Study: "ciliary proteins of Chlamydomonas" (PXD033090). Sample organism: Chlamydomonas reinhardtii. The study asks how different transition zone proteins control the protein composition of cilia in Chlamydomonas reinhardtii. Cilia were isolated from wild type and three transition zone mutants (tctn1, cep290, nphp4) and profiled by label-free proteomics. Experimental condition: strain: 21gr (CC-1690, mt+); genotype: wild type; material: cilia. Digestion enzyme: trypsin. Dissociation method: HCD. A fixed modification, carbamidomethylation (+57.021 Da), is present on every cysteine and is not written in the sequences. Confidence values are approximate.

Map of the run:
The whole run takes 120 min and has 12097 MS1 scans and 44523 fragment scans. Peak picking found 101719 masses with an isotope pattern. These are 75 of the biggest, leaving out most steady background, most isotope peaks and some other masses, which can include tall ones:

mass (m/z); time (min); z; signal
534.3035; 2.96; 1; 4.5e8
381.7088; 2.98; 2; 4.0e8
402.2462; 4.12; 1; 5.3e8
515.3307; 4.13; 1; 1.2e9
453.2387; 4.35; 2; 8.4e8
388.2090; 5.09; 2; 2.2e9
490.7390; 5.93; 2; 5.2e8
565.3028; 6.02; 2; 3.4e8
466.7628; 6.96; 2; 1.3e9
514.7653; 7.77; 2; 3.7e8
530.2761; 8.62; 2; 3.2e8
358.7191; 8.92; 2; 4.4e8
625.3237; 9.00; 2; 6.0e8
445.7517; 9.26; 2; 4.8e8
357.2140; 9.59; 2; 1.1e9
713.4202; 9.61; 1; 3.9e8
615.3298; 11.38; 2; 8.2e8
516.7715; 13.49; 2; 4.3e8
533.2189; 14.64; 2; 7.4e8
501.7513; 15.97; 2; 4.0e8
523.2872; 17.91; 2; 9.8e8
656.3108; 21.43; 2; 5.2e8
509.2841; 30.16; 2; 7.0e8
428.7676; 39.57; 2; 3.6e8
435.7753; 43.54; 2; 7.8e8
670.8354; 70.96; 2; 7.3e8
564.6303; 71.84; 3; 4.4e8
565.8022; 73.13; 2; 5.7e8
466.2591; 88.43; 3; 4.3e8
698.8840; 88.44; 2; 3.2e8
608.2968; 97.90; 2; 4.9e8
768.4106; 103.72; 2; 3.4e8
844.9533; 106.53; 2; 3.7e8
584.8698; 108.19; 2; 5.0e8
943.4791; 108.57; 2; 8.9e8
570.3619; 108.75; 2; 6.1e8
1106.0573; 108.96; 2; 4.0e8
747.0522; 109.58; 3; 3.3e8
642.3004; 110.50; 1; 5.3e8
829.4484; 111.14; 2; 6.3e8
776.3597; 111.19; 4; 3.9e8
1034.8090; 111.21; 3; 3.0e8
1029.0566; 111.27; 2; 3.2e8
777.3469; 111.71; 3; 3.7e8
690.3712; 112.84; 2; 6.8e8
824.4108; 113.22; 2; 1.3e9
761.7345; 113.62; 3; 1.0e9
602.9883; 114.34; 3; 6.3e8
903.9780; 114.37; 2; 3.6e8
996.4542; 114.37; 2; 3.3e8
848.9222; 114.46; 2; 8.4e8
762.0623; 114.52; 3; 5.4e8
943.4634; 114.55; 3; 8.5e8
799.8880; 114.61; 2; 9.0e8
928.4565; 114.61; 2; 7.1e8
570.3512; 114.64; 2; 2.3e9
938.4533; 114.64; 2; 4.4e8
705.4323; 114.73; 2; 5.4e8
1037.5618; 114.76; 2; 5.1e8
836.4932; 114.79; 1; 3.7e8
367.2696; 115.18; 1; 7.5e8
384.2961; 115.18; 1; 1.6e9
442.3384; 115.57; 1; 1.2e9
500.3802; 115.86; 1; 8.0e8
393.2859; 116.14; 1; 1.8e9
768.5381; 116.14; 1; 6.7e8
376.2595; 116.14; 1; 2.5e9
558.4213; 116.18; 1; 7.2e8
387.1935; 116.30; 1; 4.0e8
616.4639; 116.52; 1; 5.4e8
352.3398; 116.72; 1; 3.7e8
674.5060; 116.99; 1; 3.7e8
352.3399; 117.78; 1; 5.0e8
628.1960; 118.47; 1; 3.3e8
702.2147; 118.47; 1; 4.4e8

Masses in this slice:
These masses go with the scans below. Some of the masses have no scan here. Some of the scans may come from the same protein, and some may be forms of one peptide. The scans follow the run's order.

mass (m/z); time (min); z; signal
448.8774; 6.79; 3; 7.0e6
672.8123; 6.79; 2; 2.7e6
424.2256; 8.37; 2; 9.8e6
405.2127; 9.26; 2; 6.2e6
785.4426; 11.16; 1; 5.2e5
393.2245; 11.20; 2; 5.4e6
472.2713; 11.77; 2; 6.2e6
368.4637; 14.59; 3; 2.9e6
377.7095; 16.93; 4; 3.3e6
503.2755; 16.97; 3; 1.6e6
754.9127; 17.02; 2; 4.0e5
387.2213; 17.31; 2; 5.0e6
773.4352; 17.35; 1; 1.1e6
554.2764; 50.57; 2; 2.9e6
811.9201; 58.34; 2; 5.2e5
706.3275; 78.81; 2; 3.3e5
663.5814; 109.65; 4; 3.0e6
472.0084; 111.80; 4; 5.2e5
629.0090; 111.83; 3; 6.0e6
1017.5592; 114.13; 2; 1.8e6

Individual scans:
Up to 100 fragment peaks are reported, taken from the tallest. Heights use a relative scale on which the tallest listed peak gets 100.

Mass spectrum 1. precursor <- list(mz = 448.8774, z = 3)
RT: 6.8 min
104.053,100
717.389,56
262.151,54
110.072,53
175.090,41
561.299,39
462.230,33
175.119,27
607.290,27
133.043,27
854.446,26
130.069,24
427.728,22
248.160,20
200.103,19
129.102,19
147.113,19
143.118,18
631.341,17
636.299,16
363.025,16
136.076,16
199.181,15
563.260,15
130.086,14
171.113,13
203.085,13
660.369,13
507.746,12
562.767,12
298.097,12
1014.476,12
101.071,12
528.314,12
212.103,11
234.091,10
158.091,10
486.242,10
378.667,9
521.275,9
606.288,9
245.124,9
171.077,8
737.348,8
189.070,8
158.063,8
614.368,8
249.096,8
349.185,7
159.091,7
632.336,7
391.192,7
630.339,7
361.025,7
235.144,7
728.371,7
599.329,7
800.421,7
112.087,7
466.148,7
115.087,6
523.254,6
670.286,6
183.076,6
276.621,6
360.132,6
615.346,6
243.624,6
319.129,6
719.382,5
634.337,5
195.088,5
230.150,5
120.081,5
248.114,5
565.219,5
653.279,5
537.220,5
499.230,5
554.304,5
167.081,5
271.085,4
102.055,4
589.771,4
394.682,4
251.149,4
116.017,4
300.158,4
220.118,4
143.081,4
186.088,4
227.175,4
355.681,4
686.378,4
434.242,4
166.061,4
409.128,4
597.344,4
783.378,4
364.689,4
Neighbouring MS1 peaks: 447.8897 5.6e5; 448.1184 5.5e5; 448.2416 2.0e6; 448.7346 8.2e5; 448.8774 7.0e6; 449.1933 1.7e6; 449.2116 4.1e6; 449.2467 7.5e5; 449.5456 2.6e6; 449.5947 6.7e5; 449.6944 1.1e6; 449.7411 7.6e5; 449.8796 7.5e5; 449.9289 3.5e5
Ion assignments: 175.119 is y1 +R, 262.151 is y2 +S, 391.192 is y3 +E, 462.230 is y4 +A, 561.299 is y5 +V, 660.369 is y6 +V, 717.389 is y7 +G, 854.446 is y8 +H, 427.728 is y8^2, 1014.476 is y9 +C, 507.746 is y9^2, 607.290 is y11^2 +AQ, 203.085 is b2 +MA, 158.091 is y1-17, 245.124 is y2-17, 499.230 is y9-17^2, 562.767 is y10-18^2, 563.260 is y10-17^2, 175.090 is a2, 143.118 is int VA-28, 171.113 is int VA, 195.088 is int HG, 200.103 is int AQ, 298.097 is int CH, 300.158 is int VAE, 360.132 is int AQC, 101.071 is Q immonium, 102.055 is E immonium, 104.053 is M immonium, 110.072 is H immonium, 112.087 is R-17 immonium, 133.043 is C(cam) immonium
Interpretation: MAQCHGVVAESR (prob. 0.99)

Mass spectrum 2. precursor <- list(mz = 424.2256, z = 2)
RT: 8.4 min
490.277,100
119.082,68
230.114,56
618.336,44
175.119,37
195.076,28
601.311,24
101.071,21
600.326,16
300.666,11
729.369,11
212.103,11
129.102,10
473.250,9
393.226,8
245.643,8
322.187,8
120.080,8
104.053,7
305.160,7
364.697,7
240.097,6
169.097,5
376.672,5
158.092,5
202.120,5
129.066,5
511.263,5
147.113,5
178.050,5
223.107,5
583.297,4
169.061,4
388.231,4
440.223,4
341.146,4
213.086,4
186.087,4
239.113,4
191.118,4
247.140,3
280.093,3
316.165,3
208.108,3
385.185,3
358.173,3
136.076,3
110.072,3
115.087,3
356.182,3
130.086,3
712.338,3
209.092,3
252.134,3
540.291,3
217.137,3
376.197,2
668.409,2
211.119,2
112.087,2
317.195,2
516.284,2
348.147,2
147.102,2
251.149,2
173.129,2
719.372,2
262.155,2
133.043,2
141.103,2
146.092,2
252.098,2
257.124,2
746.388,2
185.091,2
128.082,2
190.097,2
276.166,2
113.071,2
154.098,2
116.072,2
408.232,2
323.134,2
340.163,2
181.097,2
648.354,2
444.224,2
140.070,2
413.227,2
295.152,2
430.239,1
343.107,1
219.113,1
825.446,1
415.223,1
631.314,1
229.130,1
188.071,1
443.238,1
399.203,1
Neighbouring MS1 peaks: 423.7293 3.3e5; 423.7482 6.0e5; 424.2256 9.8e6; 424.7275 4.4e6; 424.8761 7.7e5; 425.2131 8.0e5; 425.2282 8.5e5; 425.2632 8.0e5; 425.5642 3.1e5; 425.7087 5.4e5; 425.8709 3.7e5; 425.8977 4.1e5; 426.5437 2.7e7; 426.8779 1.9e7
Ion assignments: 175.119 is y1 +R, 322.187 is y2 +F, 393.226 is y3 +A, 490.277 is y4 +P, 245.643 is y4^2, 618.336 is y5 +Q, 746.388 is y6 +Q, 230.114 is b2 +TQ, 358.173 is b3 +Q, 158.092 is y1-17, 305.160 is y2-17, 376.197 is y3-17, 473.250 is y4-17, 601.311 is y5-17, 729.369 is y6-17, 212.103 is b2-18, 213.086 is b2-17, 340.163 is b3-18, 341.146 is b3-17, 202.120 is a2, 415.223 is p-18^2, 141.103 is int PA-28, 169.097 is int PA, 191.118 is int AF-28, 219.113 is int AF, 229.130 is int QQ-28, 257.124 is int QQ, 316.165 is int PAF, 444.224 is int QPAF, 101.071 is Q immonium, 112.087 is R-17 immonium, 120.080 is F immonium
Interpretation: TQQPAFR (prob. 0.99)
Probably co-isolated: ARPDAMDGAAAAR/3 at m/z 424.88, with 317.195 is y3, 388.231 is y4, 440.223 is b4, 511.263 is b5, 631.314 is y7

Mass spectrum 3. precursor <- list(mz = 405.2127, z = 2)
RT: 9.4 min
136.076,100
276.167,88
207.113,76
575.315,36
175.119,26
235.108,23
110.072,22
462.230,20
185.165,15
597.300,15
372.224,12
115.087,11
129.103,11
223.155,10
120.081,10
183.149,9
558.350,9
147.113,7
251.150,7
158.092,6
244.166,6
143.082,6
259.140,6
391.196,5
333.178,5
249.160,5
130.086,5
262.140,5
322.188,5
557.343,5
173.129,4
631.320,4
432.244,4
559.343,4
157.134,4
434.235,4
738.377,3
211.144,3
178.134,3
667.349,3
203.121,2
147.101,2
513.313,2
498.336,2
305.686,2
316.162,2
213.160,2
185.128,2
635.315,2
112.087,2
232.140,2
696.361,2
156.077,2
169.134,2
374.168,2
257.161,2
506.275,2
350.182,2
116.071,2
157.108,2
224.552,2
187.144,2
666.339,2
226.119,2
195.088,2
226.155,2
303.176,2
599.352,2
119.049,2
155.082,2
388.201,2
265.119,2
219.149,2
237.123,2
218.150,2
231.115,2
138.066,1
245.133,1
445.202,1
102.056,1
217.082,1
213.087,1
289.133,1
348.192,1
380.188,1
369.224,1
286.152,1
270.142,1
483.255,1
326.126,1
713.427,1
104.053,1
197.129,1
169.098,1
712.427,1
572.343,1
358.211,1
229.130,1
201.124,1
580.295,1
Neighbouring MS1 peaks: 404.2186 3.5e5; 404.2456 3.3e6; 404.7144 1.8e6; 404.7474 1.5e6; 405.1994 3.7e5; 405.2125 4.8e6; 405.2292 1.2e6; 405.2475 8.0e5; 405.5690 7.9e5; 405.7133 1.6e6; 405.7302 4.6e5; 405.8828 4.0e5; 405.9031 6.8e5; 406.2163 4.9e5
Ion assignments: 175.119 is y1 +R, 276.167 is y2 +T, 391.196 is y3 +D, 462.230 is y4 +A, 575.315 is y5 +L, 738.377 is y6 +Y, 235.108 is b2 +AY, 348.192 is b3 +L, 157.108 is y1-18, 158.092 is y1-17, 259.140 is y2-17, 374.168 is y3-17, 445.202 is y4-17, 207.113 is a2, 157.134 is int LA-28, 185.128 is int LA, 217.082 is int DT, 112.087 is R-17 immonium, 136.076 is Y immonium
Interpretation: AYLADTR (prob. 0.99)

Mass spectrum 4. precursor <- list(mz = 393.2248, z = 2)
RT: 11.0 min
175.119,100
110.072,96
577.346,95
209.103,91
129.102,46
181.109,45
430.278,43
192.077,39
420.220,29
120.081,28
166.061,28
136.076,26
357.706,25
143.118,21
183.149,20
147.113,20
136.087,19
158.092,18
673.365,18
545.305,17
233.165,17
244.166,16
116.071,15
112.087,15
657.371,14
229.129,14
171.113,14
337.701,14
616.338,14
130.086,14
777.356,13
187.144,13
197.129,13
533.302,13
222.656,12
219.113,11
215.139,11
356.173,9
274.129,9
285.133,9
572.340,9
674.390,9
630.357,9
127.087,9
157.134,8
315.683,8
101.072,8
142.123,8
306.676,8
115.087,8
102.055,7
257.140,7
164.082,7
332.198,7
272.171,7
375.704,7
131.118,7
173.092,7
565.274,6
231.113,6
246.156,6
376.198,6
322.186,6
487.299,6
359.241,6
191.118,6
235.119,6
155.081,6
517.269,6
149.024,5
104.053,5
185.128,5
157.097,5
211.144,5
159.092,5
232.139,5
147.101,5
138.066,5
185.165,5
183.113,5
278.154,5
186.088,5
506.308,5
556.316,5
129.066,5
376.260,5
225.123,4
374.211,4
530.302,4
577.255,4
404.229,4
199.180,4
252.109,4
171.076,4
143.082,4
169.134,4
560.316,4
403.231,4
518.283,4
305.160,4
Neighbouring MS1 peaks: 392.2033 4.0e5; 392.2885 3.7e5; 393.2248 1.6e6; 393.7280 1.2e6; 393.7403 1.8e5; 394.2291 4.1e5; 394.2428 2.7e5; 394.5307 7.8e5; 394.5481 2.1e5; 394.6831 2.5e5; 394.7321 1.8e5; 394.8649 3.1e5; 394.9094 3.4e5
Ion assignments: 175.119 is y1 +R, 246.156 is y2 +A, 359.241 is y3 +L, 430.278 is y4 +A, 577.346 is y5 +F, 357.706 is y6^2 +H, 209.103 is b2 +AH, 356.173 is b3 +F, 158.092 is y1-17, 229.129 is y2-17, 560.316 is y5-17, 181.109 is a2, 157.134 is int AL-28, 185.128 is int AL, 191.118 is int FA-28, 219.113 is int FA, 257.140 is int HF-28, 285.133 is int HF, 332.198 is int FAL, 110.072 is H immonium, 112.087 is R-17 immonium, 120.081 is F immonium
Interpretation: AHFALAR (prob. 0.99)

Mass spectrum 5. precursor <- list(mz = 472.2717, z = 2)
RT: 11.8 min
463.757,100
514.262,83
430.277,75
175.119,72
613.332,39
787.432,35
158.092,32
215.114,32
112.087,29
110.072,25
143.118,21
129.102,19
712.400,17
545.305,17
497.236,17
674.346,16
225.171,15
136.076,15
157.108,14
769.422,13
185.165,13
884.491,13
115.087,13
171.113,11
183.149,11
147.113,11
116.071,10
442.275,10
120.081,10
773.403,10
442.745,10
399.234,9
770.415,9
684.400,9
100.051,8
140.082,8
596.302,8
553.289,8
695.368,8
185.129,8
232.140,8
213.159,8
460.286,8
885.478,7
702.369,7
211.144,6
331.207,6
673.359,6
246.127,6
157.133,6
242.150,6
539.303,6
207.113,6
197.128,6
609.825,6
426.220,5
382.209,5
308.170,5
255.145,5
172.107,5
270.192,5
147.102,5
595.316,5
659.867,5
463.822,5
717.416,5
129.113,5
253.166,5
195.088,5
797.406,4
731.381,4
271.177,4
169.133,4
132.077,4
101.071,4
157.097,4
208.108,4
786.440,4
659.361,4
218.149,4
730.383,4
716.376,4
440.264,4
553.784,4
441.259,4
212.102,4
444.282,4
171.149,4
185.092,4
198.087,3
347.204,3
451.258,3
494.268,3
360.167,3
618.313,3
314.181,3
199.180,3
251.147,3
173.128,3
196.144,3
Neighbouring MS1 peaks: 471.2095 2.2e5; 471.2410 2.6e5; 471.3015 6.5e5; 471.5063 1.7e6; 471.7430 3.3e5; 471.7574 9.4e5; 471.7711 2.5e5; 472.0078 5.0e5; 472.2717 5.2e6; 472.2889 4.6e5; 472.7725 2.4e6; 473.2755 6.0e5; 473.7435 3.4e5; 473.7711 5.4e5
Ion assignments: 175.119 is y1 +R, 232.140 is y2 +G, 331.207 is y3 +V, 430.277 is y4 +V, 545.305 is y5 +D, 674.346 is y6 +E, 787.432 is y7 +L, 270.192 is b2 +RL, 399.234 is b3 +E, 514.262 is b4 +D, 613.332 is b5 +V, 712.400 is b6 +V, 769.422 is b7 +G, 157.108 is y1-18, 158.092 is y1-17, 215.114 is y2-17, 314.181 is y3-17, 253.166 is b2-17, 382.209 is b3-17, 497.236 is b4-17, 595.316 is b5-18, 596.302 is b5-17, 695.368 is b6-17, 129.113 is a1, 684.400 is a6, 463.757 is p-17^2, 129.102 is int VG-28, 157.097 is int VG, 112.087 is R-17 immonium
Interpretation: RLEDVVGR (prob. 0.99)

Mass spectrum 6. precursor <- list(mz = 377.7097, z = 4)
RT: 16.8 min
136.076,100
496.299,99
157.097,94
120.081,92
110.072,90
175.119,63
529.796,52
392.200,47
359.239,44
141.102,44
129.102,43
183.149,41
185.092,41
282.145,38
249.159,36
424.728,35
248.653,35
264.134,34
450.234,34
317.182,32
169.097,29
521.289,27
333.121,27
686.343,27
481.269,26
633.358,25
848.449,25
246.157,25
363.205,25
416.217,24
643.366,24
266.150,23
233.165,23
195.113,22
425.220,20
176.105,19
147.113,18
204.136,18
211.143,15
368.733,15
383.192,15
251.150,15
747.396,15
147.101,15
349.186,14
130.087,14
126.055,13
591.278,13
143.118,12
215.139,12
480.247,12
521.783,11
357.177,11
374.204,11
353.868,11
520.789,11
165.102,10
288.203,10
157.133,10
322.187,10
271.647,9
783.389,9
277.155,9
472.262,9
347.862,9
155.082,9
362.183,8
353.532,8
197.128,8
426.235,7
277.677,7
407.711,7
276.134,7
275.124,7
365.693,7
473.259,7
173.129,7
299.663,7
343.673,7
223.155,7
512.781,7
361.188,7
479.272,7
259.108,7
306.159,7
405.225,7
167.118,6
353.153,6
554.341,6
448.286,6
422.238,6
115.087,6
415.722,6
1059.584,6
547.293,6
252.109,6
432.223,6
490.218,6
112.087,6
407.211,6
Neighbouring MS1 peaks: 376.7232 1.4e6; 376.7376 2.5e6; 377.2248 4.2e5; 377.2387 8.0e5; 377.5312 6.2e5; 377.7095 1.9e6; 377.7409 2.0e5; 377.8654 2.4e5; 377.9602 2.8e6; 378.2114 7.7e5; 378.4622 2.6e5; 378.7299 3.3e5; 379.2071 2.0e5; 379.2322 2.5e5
Ion assignments: 175.119 is y1 +R, 246.157 is y2 +A, 359.239 is y3 +L, 496.299 is y4 +H, 248.653 is y4^2, 633.358 is y5 +H, 317.182 is y5^2, 747.396 is y6 +N, 374.204 is y6^2, 848.449 is y7 +T, 424.728 is y7^2, 481.269 is y8^2 +L, 529.796 is y9^2 +P, 353.532 is y9^3, 185.092 is b2 +SP, 282.145 is b3 +P, 450.234 is b5 +PA, 479.272 is y4-17, 365.693 is y6-17^2, 415.722 is y7-18^2, 416.217 is y7-17^2, 472.262 is y8-18^2, 520.789 is y9-18^2, 264.134 is b3-18, 361.188 is b4-18, 432.223 is b5-18, 157.097 is a2, 422.238 is a5, 141.102 is int PA-28, 167.118 is int PP-28, 169.097 is int PA, 183.149 is int PL-28, 195.113 is int PP, 197.128 is int LT-18, 211.143 is int PL, 215.139 is int LT, 223.155 is int HL-28, 251.150 is int HL, 252.109 is int NH, 266.150 is int PPA, 275.124 is int HH, 322.187 is int HLA, 363.205 is int PPPA, 426.235 is int PLTN, 490.218 is int TNHH, 110.072 is H immonium, 112.087 is R-17 immonium
Interpretation: SPPPAPLTNHHLAR (prob. 0.99)

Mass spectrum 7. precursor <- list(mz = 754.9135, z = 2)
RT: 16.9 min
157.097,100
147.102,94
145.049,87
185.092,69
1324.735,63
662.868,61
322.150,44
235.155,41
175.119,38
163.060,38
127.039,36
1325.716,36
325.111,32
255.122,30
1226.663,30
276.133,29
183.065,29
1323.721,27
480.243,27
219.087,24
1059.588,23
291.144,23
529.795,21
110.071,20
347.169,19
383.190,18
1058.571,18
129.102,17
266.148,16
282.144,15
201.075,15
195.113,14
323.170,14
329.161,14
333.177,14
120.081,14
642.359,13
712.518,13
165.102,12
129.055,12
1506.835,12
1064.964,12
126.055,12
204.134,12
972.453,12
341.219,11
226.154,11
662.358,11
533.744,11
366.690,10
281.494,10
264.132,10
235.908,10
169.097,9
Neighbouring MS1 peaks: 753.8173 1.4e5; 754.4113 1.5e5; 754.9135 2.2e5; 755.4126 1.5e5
Ion assignments: 175.119 is y1 +R, 1058.571 is y9, 529.795 is y9^2, 1226.663 is y11 +PA, 1323.721 is y12 +P, 662.358 is y12^2, 185.092 is b2 +SP, 282.144 is b3 +P, 264.132 is b3-18, 642.359 is b7-18, 157.097 is a2, 266.148 is int PPA, 110.071 is H immonium, 1324.735 is y12 iso1
Interpretation: SPPPAPLTNHHLAR as its M+1 isotope (prob. 0.60); or another sequence or form (prob. 0.40)

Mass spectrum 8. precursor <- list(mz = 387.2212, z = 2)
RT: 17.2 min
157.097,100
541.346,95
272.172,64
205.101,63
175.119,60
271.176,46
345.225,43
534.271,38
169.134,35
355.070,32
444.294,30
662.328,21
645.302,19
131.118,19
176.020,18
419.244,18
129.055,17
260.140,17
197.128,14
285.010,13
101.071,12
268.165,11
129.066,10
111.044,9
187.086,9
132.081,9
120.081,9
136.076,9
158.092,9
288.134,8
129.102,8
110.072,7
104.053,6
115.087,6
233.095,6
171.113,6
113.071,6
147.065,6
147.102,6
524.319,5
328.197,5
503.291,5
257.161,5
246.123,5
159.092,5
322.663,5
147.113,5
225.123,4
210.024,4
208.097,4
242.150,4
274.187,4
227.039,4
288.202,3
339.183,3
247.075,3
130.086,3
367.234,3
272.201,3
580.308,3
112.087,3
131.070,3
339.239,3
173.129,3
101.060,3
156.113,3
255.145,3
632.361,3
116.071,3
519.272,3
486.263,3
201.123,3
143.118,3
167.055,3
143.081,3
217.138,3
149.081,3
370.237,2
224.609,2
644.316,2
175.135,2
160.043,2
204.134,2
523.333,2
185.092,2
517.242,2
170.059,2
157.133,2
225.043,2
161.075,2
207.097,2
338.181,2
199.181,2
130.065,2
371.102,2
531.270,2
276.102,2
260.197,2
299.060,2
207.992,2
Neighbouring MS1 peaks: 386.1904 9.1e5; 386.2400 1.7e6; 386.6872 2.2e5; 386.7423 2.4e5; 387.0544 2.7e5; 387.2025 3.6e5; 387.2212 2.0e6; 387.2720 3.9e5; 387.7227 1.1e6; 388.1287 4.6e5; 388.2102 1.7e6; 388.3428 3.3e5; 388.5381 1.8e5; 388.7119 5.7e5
Ion assignments: 175.119 is y1 +R, 274.187 is y2 +V, 345.225 is y3 +A, 444.294 is y4 +V, 541.346 is y5 +P, 271.176 is y5^2, 233.095 is b2 +TM, 158.092 is y1-17, 257.161 is y2-17, 328.197 is y3-17, 524.319 is y5-17, 205.101 is a2, 268.165 is int PVA, 367.234 is int PVAV, 104.053 is M immonium, 112.087 is R-17 immonium
Interpretation: TMPVAVR (prob. 0.98)

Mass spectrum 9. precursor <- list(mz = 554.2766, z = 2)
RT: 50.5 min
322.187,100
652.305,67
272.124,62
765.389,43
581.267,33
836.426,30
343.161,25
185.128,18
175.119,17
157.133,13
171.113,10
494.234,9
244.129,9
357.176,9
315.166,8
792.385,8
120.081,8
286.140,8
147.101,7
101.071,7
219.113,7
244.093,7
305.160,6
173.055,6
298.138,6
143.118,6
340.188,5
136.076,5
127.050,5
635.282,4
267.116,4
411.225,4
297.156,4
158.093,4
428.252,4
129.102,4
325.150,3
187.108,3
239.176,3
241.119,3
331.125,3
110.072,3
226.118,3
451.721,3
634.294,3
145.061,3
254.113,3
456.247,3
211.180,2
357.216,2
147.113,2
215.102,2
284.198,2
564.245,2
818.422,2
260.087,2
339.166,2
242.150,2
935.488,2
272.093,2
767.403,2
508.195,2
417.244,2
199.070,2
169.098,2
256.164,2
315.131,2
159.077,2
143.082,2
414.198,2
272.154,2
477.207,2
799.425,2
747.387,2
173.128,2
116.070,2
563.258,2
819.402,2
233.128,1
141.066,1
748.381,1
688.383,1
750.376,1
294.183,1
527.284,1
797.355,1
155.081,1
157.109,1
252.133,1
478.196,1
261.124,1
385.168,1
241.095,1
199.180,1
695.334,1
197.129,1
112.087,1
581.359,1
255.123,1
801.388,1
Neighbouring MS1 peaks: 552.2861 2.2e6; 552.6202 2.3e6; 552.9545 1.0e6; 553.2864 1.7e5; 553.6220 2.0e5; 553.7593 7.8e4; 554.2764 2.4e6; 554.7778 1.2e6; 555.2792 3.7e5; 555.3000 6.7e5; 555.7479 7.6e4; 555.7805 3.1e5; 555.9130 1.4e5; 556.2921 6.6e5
Ion assignments: 175.119 is y1 +R, 322.187 is y2 +F, 494.234 is y4 +GD, 581.267 is y5 +S, 652.305 is y6 +A, 765.389 is y7 +L, 836.426 is y8 +A, 935.488 is y9 +V, 173.055 is b2 +GD, 272.124 is b3 +V, 343.161 is b4 +A, 456.247 is b5 +L, 527.284 is b6 +A, 157.109 is y1-18, 158.093 is y1-17, 305.160 is y2-17, 477.207 is y4-17, 563.258 is y5-18, 564.245 is y5-17, 634.294 is y6-18, 635.282 is y6-17, 818.422 is y8-18, 819.402 is y8-17, 254.113 is b3-18, 325.150 is b4-18, 145.061 is a2, 244.129 is a3, 315.166 is a4, 428.252 is a5, 141.066 is int AS-18, 143.118 is int VA-28, 157.133 is int AL-28, 159.077 is int AS, 171.113 is int VA, 185.128 is int AL, 187.108 is int DV-28, 215.102 is int DV, 256.164 is int ALA, 260.087 is int SGD, 284.198 is int VAL, 286.140 is int DVA, 331.125 is int ASGD, 112.087 is R-17 immonium, 120.081 is F immonium
Interpretation: GDVALASGDFR (prob. 0.99)

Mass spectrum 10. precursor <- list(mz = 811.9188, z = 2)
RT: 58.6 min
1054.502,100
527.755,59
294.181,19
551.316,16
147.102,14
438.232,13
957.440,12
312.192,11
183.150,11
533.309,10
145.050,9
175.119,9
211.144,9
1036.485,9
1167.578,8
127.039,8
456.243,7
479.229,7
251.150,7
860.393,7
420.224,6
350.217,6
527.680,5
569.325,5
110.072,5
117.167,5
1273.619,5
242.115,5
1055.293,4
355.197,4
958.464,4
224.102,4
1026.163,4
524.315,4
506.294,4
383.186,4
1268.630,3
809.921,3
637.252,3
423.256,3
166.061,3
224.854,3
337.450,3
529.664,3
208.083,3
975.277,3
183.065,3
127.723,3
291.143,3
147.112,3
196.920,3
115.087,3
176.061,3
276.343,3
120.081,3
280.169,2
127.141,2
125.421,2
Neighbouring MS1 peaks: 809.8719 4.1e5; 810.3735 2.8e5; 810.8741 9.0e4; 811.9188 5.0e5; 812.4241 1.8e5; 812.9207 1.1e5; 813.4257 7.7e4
Ion assignments: 175.119 is y1 +R, 860.393 is y12, 957.440 is y13 +P, 479.229 is y13^2, 1054.502 is y14 +P, 527.755 is y14^2, 1167.578 is y15 +L, 1268.630 is y16 +T, 242.115 is b3 +GSP, 355.197 is b4 +L, 456.243 is b5 +T, 569.325 is b6 +L, 1036.485 is y14-18, 224.102 is b3-18, 438.232 is b5-18, 551.316 is b6-18, 183.150 is int PL-28, 211.144 is int PL, 294.181 is int PLT-18, 312.192 is int PLT
Interpretation: GSPLTLPPGGGGGGGSAAGR (prob. 0.90)

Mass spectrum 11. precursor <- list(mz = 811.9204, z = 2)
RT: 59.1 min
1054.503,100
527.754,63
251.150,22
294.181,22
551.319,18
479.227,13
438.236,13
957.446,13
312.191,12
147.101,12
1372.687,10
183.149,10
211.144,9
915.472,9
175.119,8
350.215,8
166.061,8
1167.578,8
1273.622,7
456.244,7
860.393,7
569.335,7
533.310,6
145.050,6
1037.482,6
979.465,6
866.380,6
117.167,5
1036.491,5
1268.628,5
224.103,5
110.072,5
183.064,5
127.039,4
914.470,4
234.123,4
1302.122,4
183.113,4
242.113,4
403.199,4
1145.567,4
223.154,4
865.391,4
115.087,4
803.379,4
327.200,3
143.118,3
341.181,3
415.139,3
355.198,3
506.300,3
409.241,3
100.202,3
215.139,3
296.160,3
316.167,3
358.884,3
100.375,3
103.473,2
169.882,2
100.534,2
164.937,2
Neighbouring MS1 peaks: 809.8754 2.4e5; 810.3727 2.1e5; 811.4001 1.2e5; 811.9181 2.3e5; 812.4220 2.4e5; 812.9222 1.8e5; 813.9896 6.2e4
Same precursor as scan 10. The peaks in common include that scan's y1, y12, y13, y13^2, y14, y14^2, y15 and y16.
Ion assignments: 175.119 is y1 +R, 803.379 is y11, 860.393 is y12 +G, 957.446 is y13 +P, 479.227 is y13^2, 1054.503 is y14 +P, 527.754 is y14^2, 1167.578 is y15 +L, 1268.628 is y16 +T, 242.113 is b3 +GSP, 355.198 is b4 +L, 456.244 is b5 +T, 569.335 is b6 +L, 1036.491 is y14-18, 1037.482 is y14-17, 224.103 is b3-18, 438.236 is b5-18, 551.319 is b6-18, 327.200 is a4, 183.149 is int PL-28, 211.144 is int PL, 215.139 is int LT, 294.181 is int PLT-18, 312.191 is int PLT, 409.241 is int TLPP
Interpretation: GSPLTLPPGGGGGGGSAAGR (prob. 0.90)

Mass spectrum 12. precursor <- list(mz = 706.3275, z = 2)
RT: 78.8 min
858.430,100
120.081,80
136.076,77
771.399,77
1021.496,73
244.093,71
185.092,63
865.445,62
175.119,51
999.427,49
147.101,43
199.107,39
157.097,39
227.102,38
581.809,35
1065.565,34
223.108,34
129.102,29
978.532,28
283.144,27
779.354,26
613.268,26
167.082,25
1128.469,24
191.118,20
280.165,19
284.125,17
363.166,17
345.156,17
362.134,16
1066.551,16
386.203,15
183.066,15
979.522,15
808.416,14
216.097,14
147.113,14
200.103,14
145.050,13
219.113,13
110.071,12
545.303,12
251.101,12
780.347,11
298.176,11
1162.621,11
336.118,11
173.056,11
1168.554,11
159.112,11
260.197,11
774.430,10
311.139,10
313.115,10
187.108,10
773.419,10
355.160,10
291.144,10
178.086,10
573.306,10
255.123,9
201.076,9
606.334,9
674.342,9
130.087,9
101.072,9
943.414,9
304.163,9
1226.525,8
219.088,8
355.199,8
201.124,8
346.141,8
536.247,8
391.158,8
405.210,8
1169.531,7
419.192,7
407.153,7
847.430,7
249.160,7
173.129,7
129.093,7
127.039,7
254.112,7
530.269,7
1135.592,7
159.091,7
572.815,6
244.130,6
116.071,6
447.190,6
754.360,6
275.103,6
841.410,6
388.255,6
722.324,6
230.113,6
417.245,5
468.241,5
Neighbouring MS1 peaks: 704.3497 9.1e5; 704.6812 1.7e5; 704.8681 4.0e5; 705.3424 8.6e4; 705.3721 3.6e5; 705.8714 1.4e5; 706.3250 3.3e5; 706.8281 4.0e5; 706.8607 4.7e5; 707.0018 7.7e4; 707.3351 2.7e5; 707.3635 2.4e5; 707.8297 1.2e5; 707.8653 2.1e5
Ion assignments: 175.119 is y1 +R, 304.163 is y2 +E, 417.245 is y3 +L, 545.303 is y4 +Q, 674.342 is y5 +E, 771.399 is y6 +P, 386.203 is y6^2, 858.430 is y7 +S, 1021.496 is y8 +Y, 1168.554 is y9 +F, 173.056 is b2 +GD, 244.093 is b3 +A, 391.158 is b4 +F, 841.410 is y7-17, 216.097 is a3, 363.166 is a4, 355.160 is int PEQ, 468.241 is int PEQL, 101.072 is Q immonium, 120.081 is F immonium, 136.076 is Y immonium
Interpretation: GDAFYSPEQLER (prob. 0.99)
Probably co-isolated: YSPSLGTTSMQLK/2 at m/z 706.86, with 147.113 is y1, 251.101 is b2, 260.197 is y2, 388.255 is y3, 865.445 is y8, 978.532 is y9, 1065.565 is y10

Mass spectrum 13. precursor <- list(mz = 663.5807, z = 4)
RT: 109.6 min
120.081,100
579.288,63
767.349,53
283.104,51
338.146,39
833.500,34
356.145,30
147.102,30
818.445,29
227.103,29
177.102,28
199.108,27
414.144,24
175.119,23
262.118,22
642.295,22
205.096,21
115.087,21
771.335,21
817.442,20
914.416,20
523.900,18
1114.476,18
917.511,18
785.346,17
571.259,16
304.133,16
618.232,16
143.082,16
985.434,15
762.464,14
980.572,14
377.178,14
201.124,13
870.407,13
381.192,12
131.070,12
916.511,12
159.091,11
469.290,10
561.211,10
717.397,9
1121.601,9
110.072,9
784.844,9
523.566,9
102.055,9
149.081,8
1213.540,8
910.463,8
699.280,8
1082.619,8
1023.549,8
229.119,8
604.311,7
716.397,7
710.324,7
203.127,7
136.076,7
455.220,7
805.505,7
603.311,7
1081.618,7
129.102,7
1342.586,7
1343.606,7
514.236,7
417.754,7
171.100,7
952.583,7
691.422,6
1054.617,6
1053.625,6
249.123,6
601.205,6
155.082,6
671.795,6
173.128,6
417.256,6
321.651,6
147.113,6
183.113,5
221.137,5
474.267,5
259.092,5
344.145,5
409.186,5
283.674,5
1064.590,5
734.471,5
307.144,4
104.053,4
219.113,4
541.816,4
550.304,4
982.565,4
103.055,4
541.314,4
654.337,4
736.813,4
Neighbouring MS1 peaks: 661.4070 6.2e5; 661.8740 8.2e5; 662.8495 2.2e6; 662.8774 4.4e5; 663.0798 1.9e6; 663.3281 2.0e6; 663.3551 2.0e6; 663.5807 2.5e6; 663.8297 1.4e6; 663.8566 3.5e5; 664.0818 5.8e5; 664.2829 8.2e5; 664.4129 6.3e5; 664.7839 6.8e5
Ion assignments: 175.119 is y1 +R, 377.178 is y3 +SD, 514.236 is y4 +H, 571.259 is y5 +G, 642.295 is y6 +A, 321.651 is y6^2, 771.335 is y7 +E, 870.407 is y8 +V, 985.434 is y9 +D, 1114.476 is y10 +E, 1213.540 is y11 +V, 1342.586 is y12 +E, 671.795 is y12^2, 784.844 is y14^2 +PE, 523.566 is y14^3, 143.082 is b2 +AA, 469.290 is b5 +GLR, 283.674 is b6^2 +P, 762.464 is b8 +PV, 833.500 is b9 +A, 417.256 is b9^2, 980.572 is b10 +F, 1081.618 is b11 +T, 541.314 is b11^2, 1064.590 is b11-17, 115.087 is a2, 734.471 is a8, 805.505 is a9, 1053.625 is a11, 344.145 is int VED, 356.145 is int PEE, 699.280 is int PEEVED, 102.055 is E immonium, 110.072 is H immonium, 120.081 is F immonium, 417.754 is b9^2 iso1, 523.900 is y14^3 iso1, 541.816 is b11^2 iso1, 785.346 is y14^2 iso1, 1082.619 is b11 iso1
Interpretation: AAGLRPPVAFTPEEVEDVEAGHSDR as its M+2 isotope (prob. 0.99)

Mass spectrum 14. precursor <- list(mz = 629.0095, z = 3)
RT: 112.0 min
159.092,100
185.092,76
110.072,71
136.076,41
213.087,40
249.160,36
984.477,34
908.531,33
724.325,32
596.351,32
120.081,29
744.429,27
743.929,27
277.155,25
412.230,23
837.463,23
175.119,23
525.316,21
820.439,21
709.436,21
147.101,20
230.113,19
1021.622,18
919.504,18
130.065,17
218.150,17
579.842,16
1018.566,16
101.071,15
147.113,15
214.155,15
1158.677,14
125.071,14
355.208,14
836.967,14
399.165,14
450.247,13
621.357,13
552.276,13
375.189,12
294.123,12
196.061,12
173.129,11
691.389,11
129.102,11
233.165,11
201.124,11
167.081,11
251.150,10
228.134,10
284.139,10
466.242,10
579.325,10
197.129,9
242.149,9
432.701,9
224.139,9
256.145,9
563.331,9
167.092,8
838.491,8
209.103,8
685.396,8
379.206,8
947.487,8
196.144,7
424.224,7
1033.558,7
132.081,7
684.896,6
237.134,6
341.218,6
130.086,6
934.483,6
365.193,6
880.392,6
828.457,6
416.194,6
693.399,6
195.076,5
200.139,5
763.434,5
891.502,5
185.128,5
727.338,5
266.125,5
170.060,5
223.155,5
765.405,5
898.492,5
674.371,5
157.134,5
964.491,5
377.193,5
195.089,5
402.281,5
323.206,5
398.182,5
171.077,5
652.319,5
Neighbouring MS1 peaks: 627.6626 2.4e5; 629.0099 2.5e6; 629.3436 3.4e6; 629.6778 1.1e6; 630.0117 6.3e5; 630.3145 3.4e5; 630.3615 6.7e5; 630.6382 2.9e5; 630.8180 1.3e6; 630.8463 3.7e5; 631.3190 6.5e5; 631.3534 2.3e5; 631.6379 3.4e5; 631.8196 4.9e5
Ion assignments: 147.113 is y1 +K, 218.150 is y2 +A, 355.208 is y3 +H, 412.230 is y4 +G, 525.316 is y5 +L, 596.351 is y6 +A, 709.436 is y7 +L, 908.531 is y9 +AQ, 1021.622 is y10 +L, 1158.677 is y11 +H, 579.842 is y11^2, 693.399 is y13^2 +QV, 743.929 is y14^2 +T, 836.967 is y15^2 +W, 213.087 is b2 +DP, 399.165 is b3 +W, 727.338 is b6 +TQV, 432.701 is b7^2 +H, 129.102 is y1-18, 130.086 is y1-17, 200.139 is y2-18, 201.124 is y2-17, 579.325 is y6-17, 891.502 is y9-17, 684.896 is y13-17^2, 828.457 is y15-17^2, 195.076 is b2-18, 185.092 is a2, 157.134 is int LA-28, 167.092 is int GH-28, 185.128 is int LA, 195.089 is int GH, 209.103 is int HA, 214.155 is int QL-28, 223.155 is int HL-28, 228.134 is int QV, 230.113 is int TQ, 237.134 is int VH, 242.149 is int QL, 251.150 is int HL, 256.145 is int PW-28, 266.125 is int GHA, 284.139 is int PW, 365.193 is int QVH, 379.206 is int ALGH, 398.182 is int WTQ-18, 416.194 is int WTQ, 450.247 is int HLAQ, 466.242 is int TQVH, 101.071 is Q immonium, 110.072 is H immonium, 159.092 is W immonium, 685.396 is y13-17^2 iso1, 744.429 is y14^2 iso1, 837.463 is y15^2 iso1
Interpretation: DPWTQVHLAQLALGHAK (prob. 0.99)

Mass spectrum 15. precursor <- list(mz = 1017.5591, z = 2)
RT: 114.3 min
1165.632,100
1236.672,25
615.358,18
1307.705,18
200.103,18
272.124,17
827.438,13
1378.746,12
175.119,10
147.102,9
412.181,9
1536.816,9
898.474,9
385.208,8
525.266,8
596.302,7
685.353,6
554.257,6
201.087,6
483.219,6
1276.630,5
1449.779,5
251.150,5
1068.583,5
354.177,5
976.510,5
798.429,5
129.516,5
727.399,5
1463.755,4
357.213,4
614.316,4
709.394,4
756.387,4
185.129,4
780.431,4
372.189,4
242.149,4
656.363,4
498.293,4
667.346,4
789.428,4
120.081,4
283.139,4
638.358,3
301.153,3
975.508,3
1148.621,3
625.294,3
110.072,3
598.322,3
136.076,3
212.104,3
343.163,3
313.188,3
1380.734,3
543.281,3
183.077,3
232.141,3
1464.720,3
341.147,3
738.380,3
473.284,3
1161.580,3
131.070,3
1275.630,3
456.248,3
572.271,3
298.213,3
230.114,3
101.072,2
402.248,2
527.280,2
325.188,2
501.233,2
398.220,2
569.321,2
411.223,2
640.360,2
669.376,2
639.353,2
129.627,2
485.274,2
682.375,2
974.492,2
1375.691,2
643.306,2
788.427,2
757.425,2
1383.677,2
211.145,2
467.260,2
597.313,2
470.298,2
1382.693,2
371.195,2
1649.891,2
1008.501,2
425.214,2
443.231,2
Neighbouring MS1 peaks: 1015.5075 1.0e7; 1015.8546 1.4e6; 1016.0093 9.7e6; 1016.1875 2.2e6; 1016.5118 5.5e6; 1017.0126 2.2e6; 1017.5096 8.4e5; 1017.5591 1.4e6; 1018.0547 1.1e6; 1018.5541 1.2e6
Ion assignments: 175.119 is y1 +R, 232.141 is y2 +G, 402.248 is y4 +GL, 473.284 is y5 +A, 615.358 is y7 +AA, 827.438 is y9 +PD, 898.474 is y10 +A, 1068.583 is y12 +GL, 1165.632 is y13 +P, 1236.672 is y14 +A, 1307.705 is y15 +A, 1378.746 is y16 +A, 1449.779 is y17 +A, 1536.816 is y18 +S, 1649.891 is y19 +L, 201.087 is b2 +AE, 272.124 is b3 +A, 385.208 is b4 +L, 498.293 is b5 +L, 656.363 is b7 +SA, 727.399 is b8 +A, 798.429 is b9 +A, 183.077 is b2-18, 638.358 is b7-18, 709.394 is b8-18, 780.431 is b9-18, 357.213 is a4, 470.298 is a5, 185.129 is int AL, 200.103 is int AAG, 212.104 is int SAA-18, 230.114 is int SAA, 242.149 is int GLA, 298.213 is int ALL, 301.153 is int SAAA, 313.188 is int AAGL, 483.219 is int PDAAAG
Interpretation: AEALLSAAAAPGLAPDAAAGLGR (prob. 0.99)

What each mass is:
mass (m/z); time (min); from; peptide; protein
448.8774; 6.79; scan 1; MAQCHGVVAESR; Uncharacterized protein (A0A2K3CRP4)
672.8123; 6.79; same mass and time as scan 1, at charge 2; MAQCHGVVAESR; Uncharacterized protein (A0A2K3CRP4)
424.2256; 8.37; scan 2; TQQPAFR; Uncharacterized protein (A0A2K3CRP4)
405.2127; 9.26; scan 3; AYLADTR; Uncharacterized protein (A0A2K3CRP4)
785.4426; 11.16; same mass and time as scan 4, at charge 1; AHFALAR; Uncharacterized protein (A0A2K3CRP4)
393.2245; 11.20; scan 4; AHFALAR; Uncharacterized protein (A0A2K3CRP4)
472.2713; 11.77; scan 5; RLEDVVGR; Uncharacterized protein (A0A2K3CRP4)
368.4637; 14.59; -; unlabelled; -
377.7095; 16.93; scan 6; SPPPAPLTNHHLAR; Uncharacterized protein (A0A2K3CRP4)
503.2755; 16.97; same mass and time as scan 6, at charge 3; SPPPAPLTNHHLAR; Uncharacterized protein (A0A2K3CRP4)
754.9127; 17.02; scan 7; SPPPAPLTNHHLAR as its M+1 isotope (uncertain); Uncharacterized protein (A0A2K3CRP4), if the peptide is right
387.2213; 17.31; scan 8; TMPVAVR; Uncharacterized protein (A0A2K3CRP4)
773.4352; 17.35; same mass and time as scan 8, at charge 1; TMPVAVR; Uncharacterized protein (A0A2K3CRP4)
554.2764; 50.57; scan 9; GDVALASGDFR; Uncharacterized protein (A0A2K3CRP4)
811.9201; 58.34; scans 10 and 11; GSPLTLPPGGGGGGGSAAGR; Uncharacterized protein (A0A2K3CRP4)
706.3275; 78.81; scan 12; GDAFYSPEQLER; Uncharacterized protein (A0A2K3CRP4)
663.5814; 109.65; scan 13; AAGLRPPVAFTPEEVEDVEAGHSDR as its M+2 isotope; Uncharacterized protein (A0A2K3CRP4)
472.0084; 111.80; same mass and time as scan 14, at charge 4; DPWTQVHLAQLALGHAK; Uncharacterized protein (A0A2K3CRP4)
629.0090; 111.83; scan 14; DPWTQVHLAQLALGHAK; Uncharacterized protein (A0A2K3CRP4)
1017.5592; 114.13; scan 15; AEALLSAAAAPGLAPDAAAGLGR; Uncharacterized protein (A0A2K3CRP4)

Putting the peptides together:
- Scans 1, 2, 3, 4, 5, 6, 8, 9, 10, 11, 12, 13, 14 and 15: 13 peptides of Uncharacterized protein (CHLRE_17g740261v5, A0A2K3CRP4). These scans cover residues 52-65, 217-233, 238-244, 253-259, 303-325, 334-358, 373-384, 416-427, 474-481, 485-491, 604-614, 650-656 and 707-726 of its 810 residues. Scan 7 may belong here too.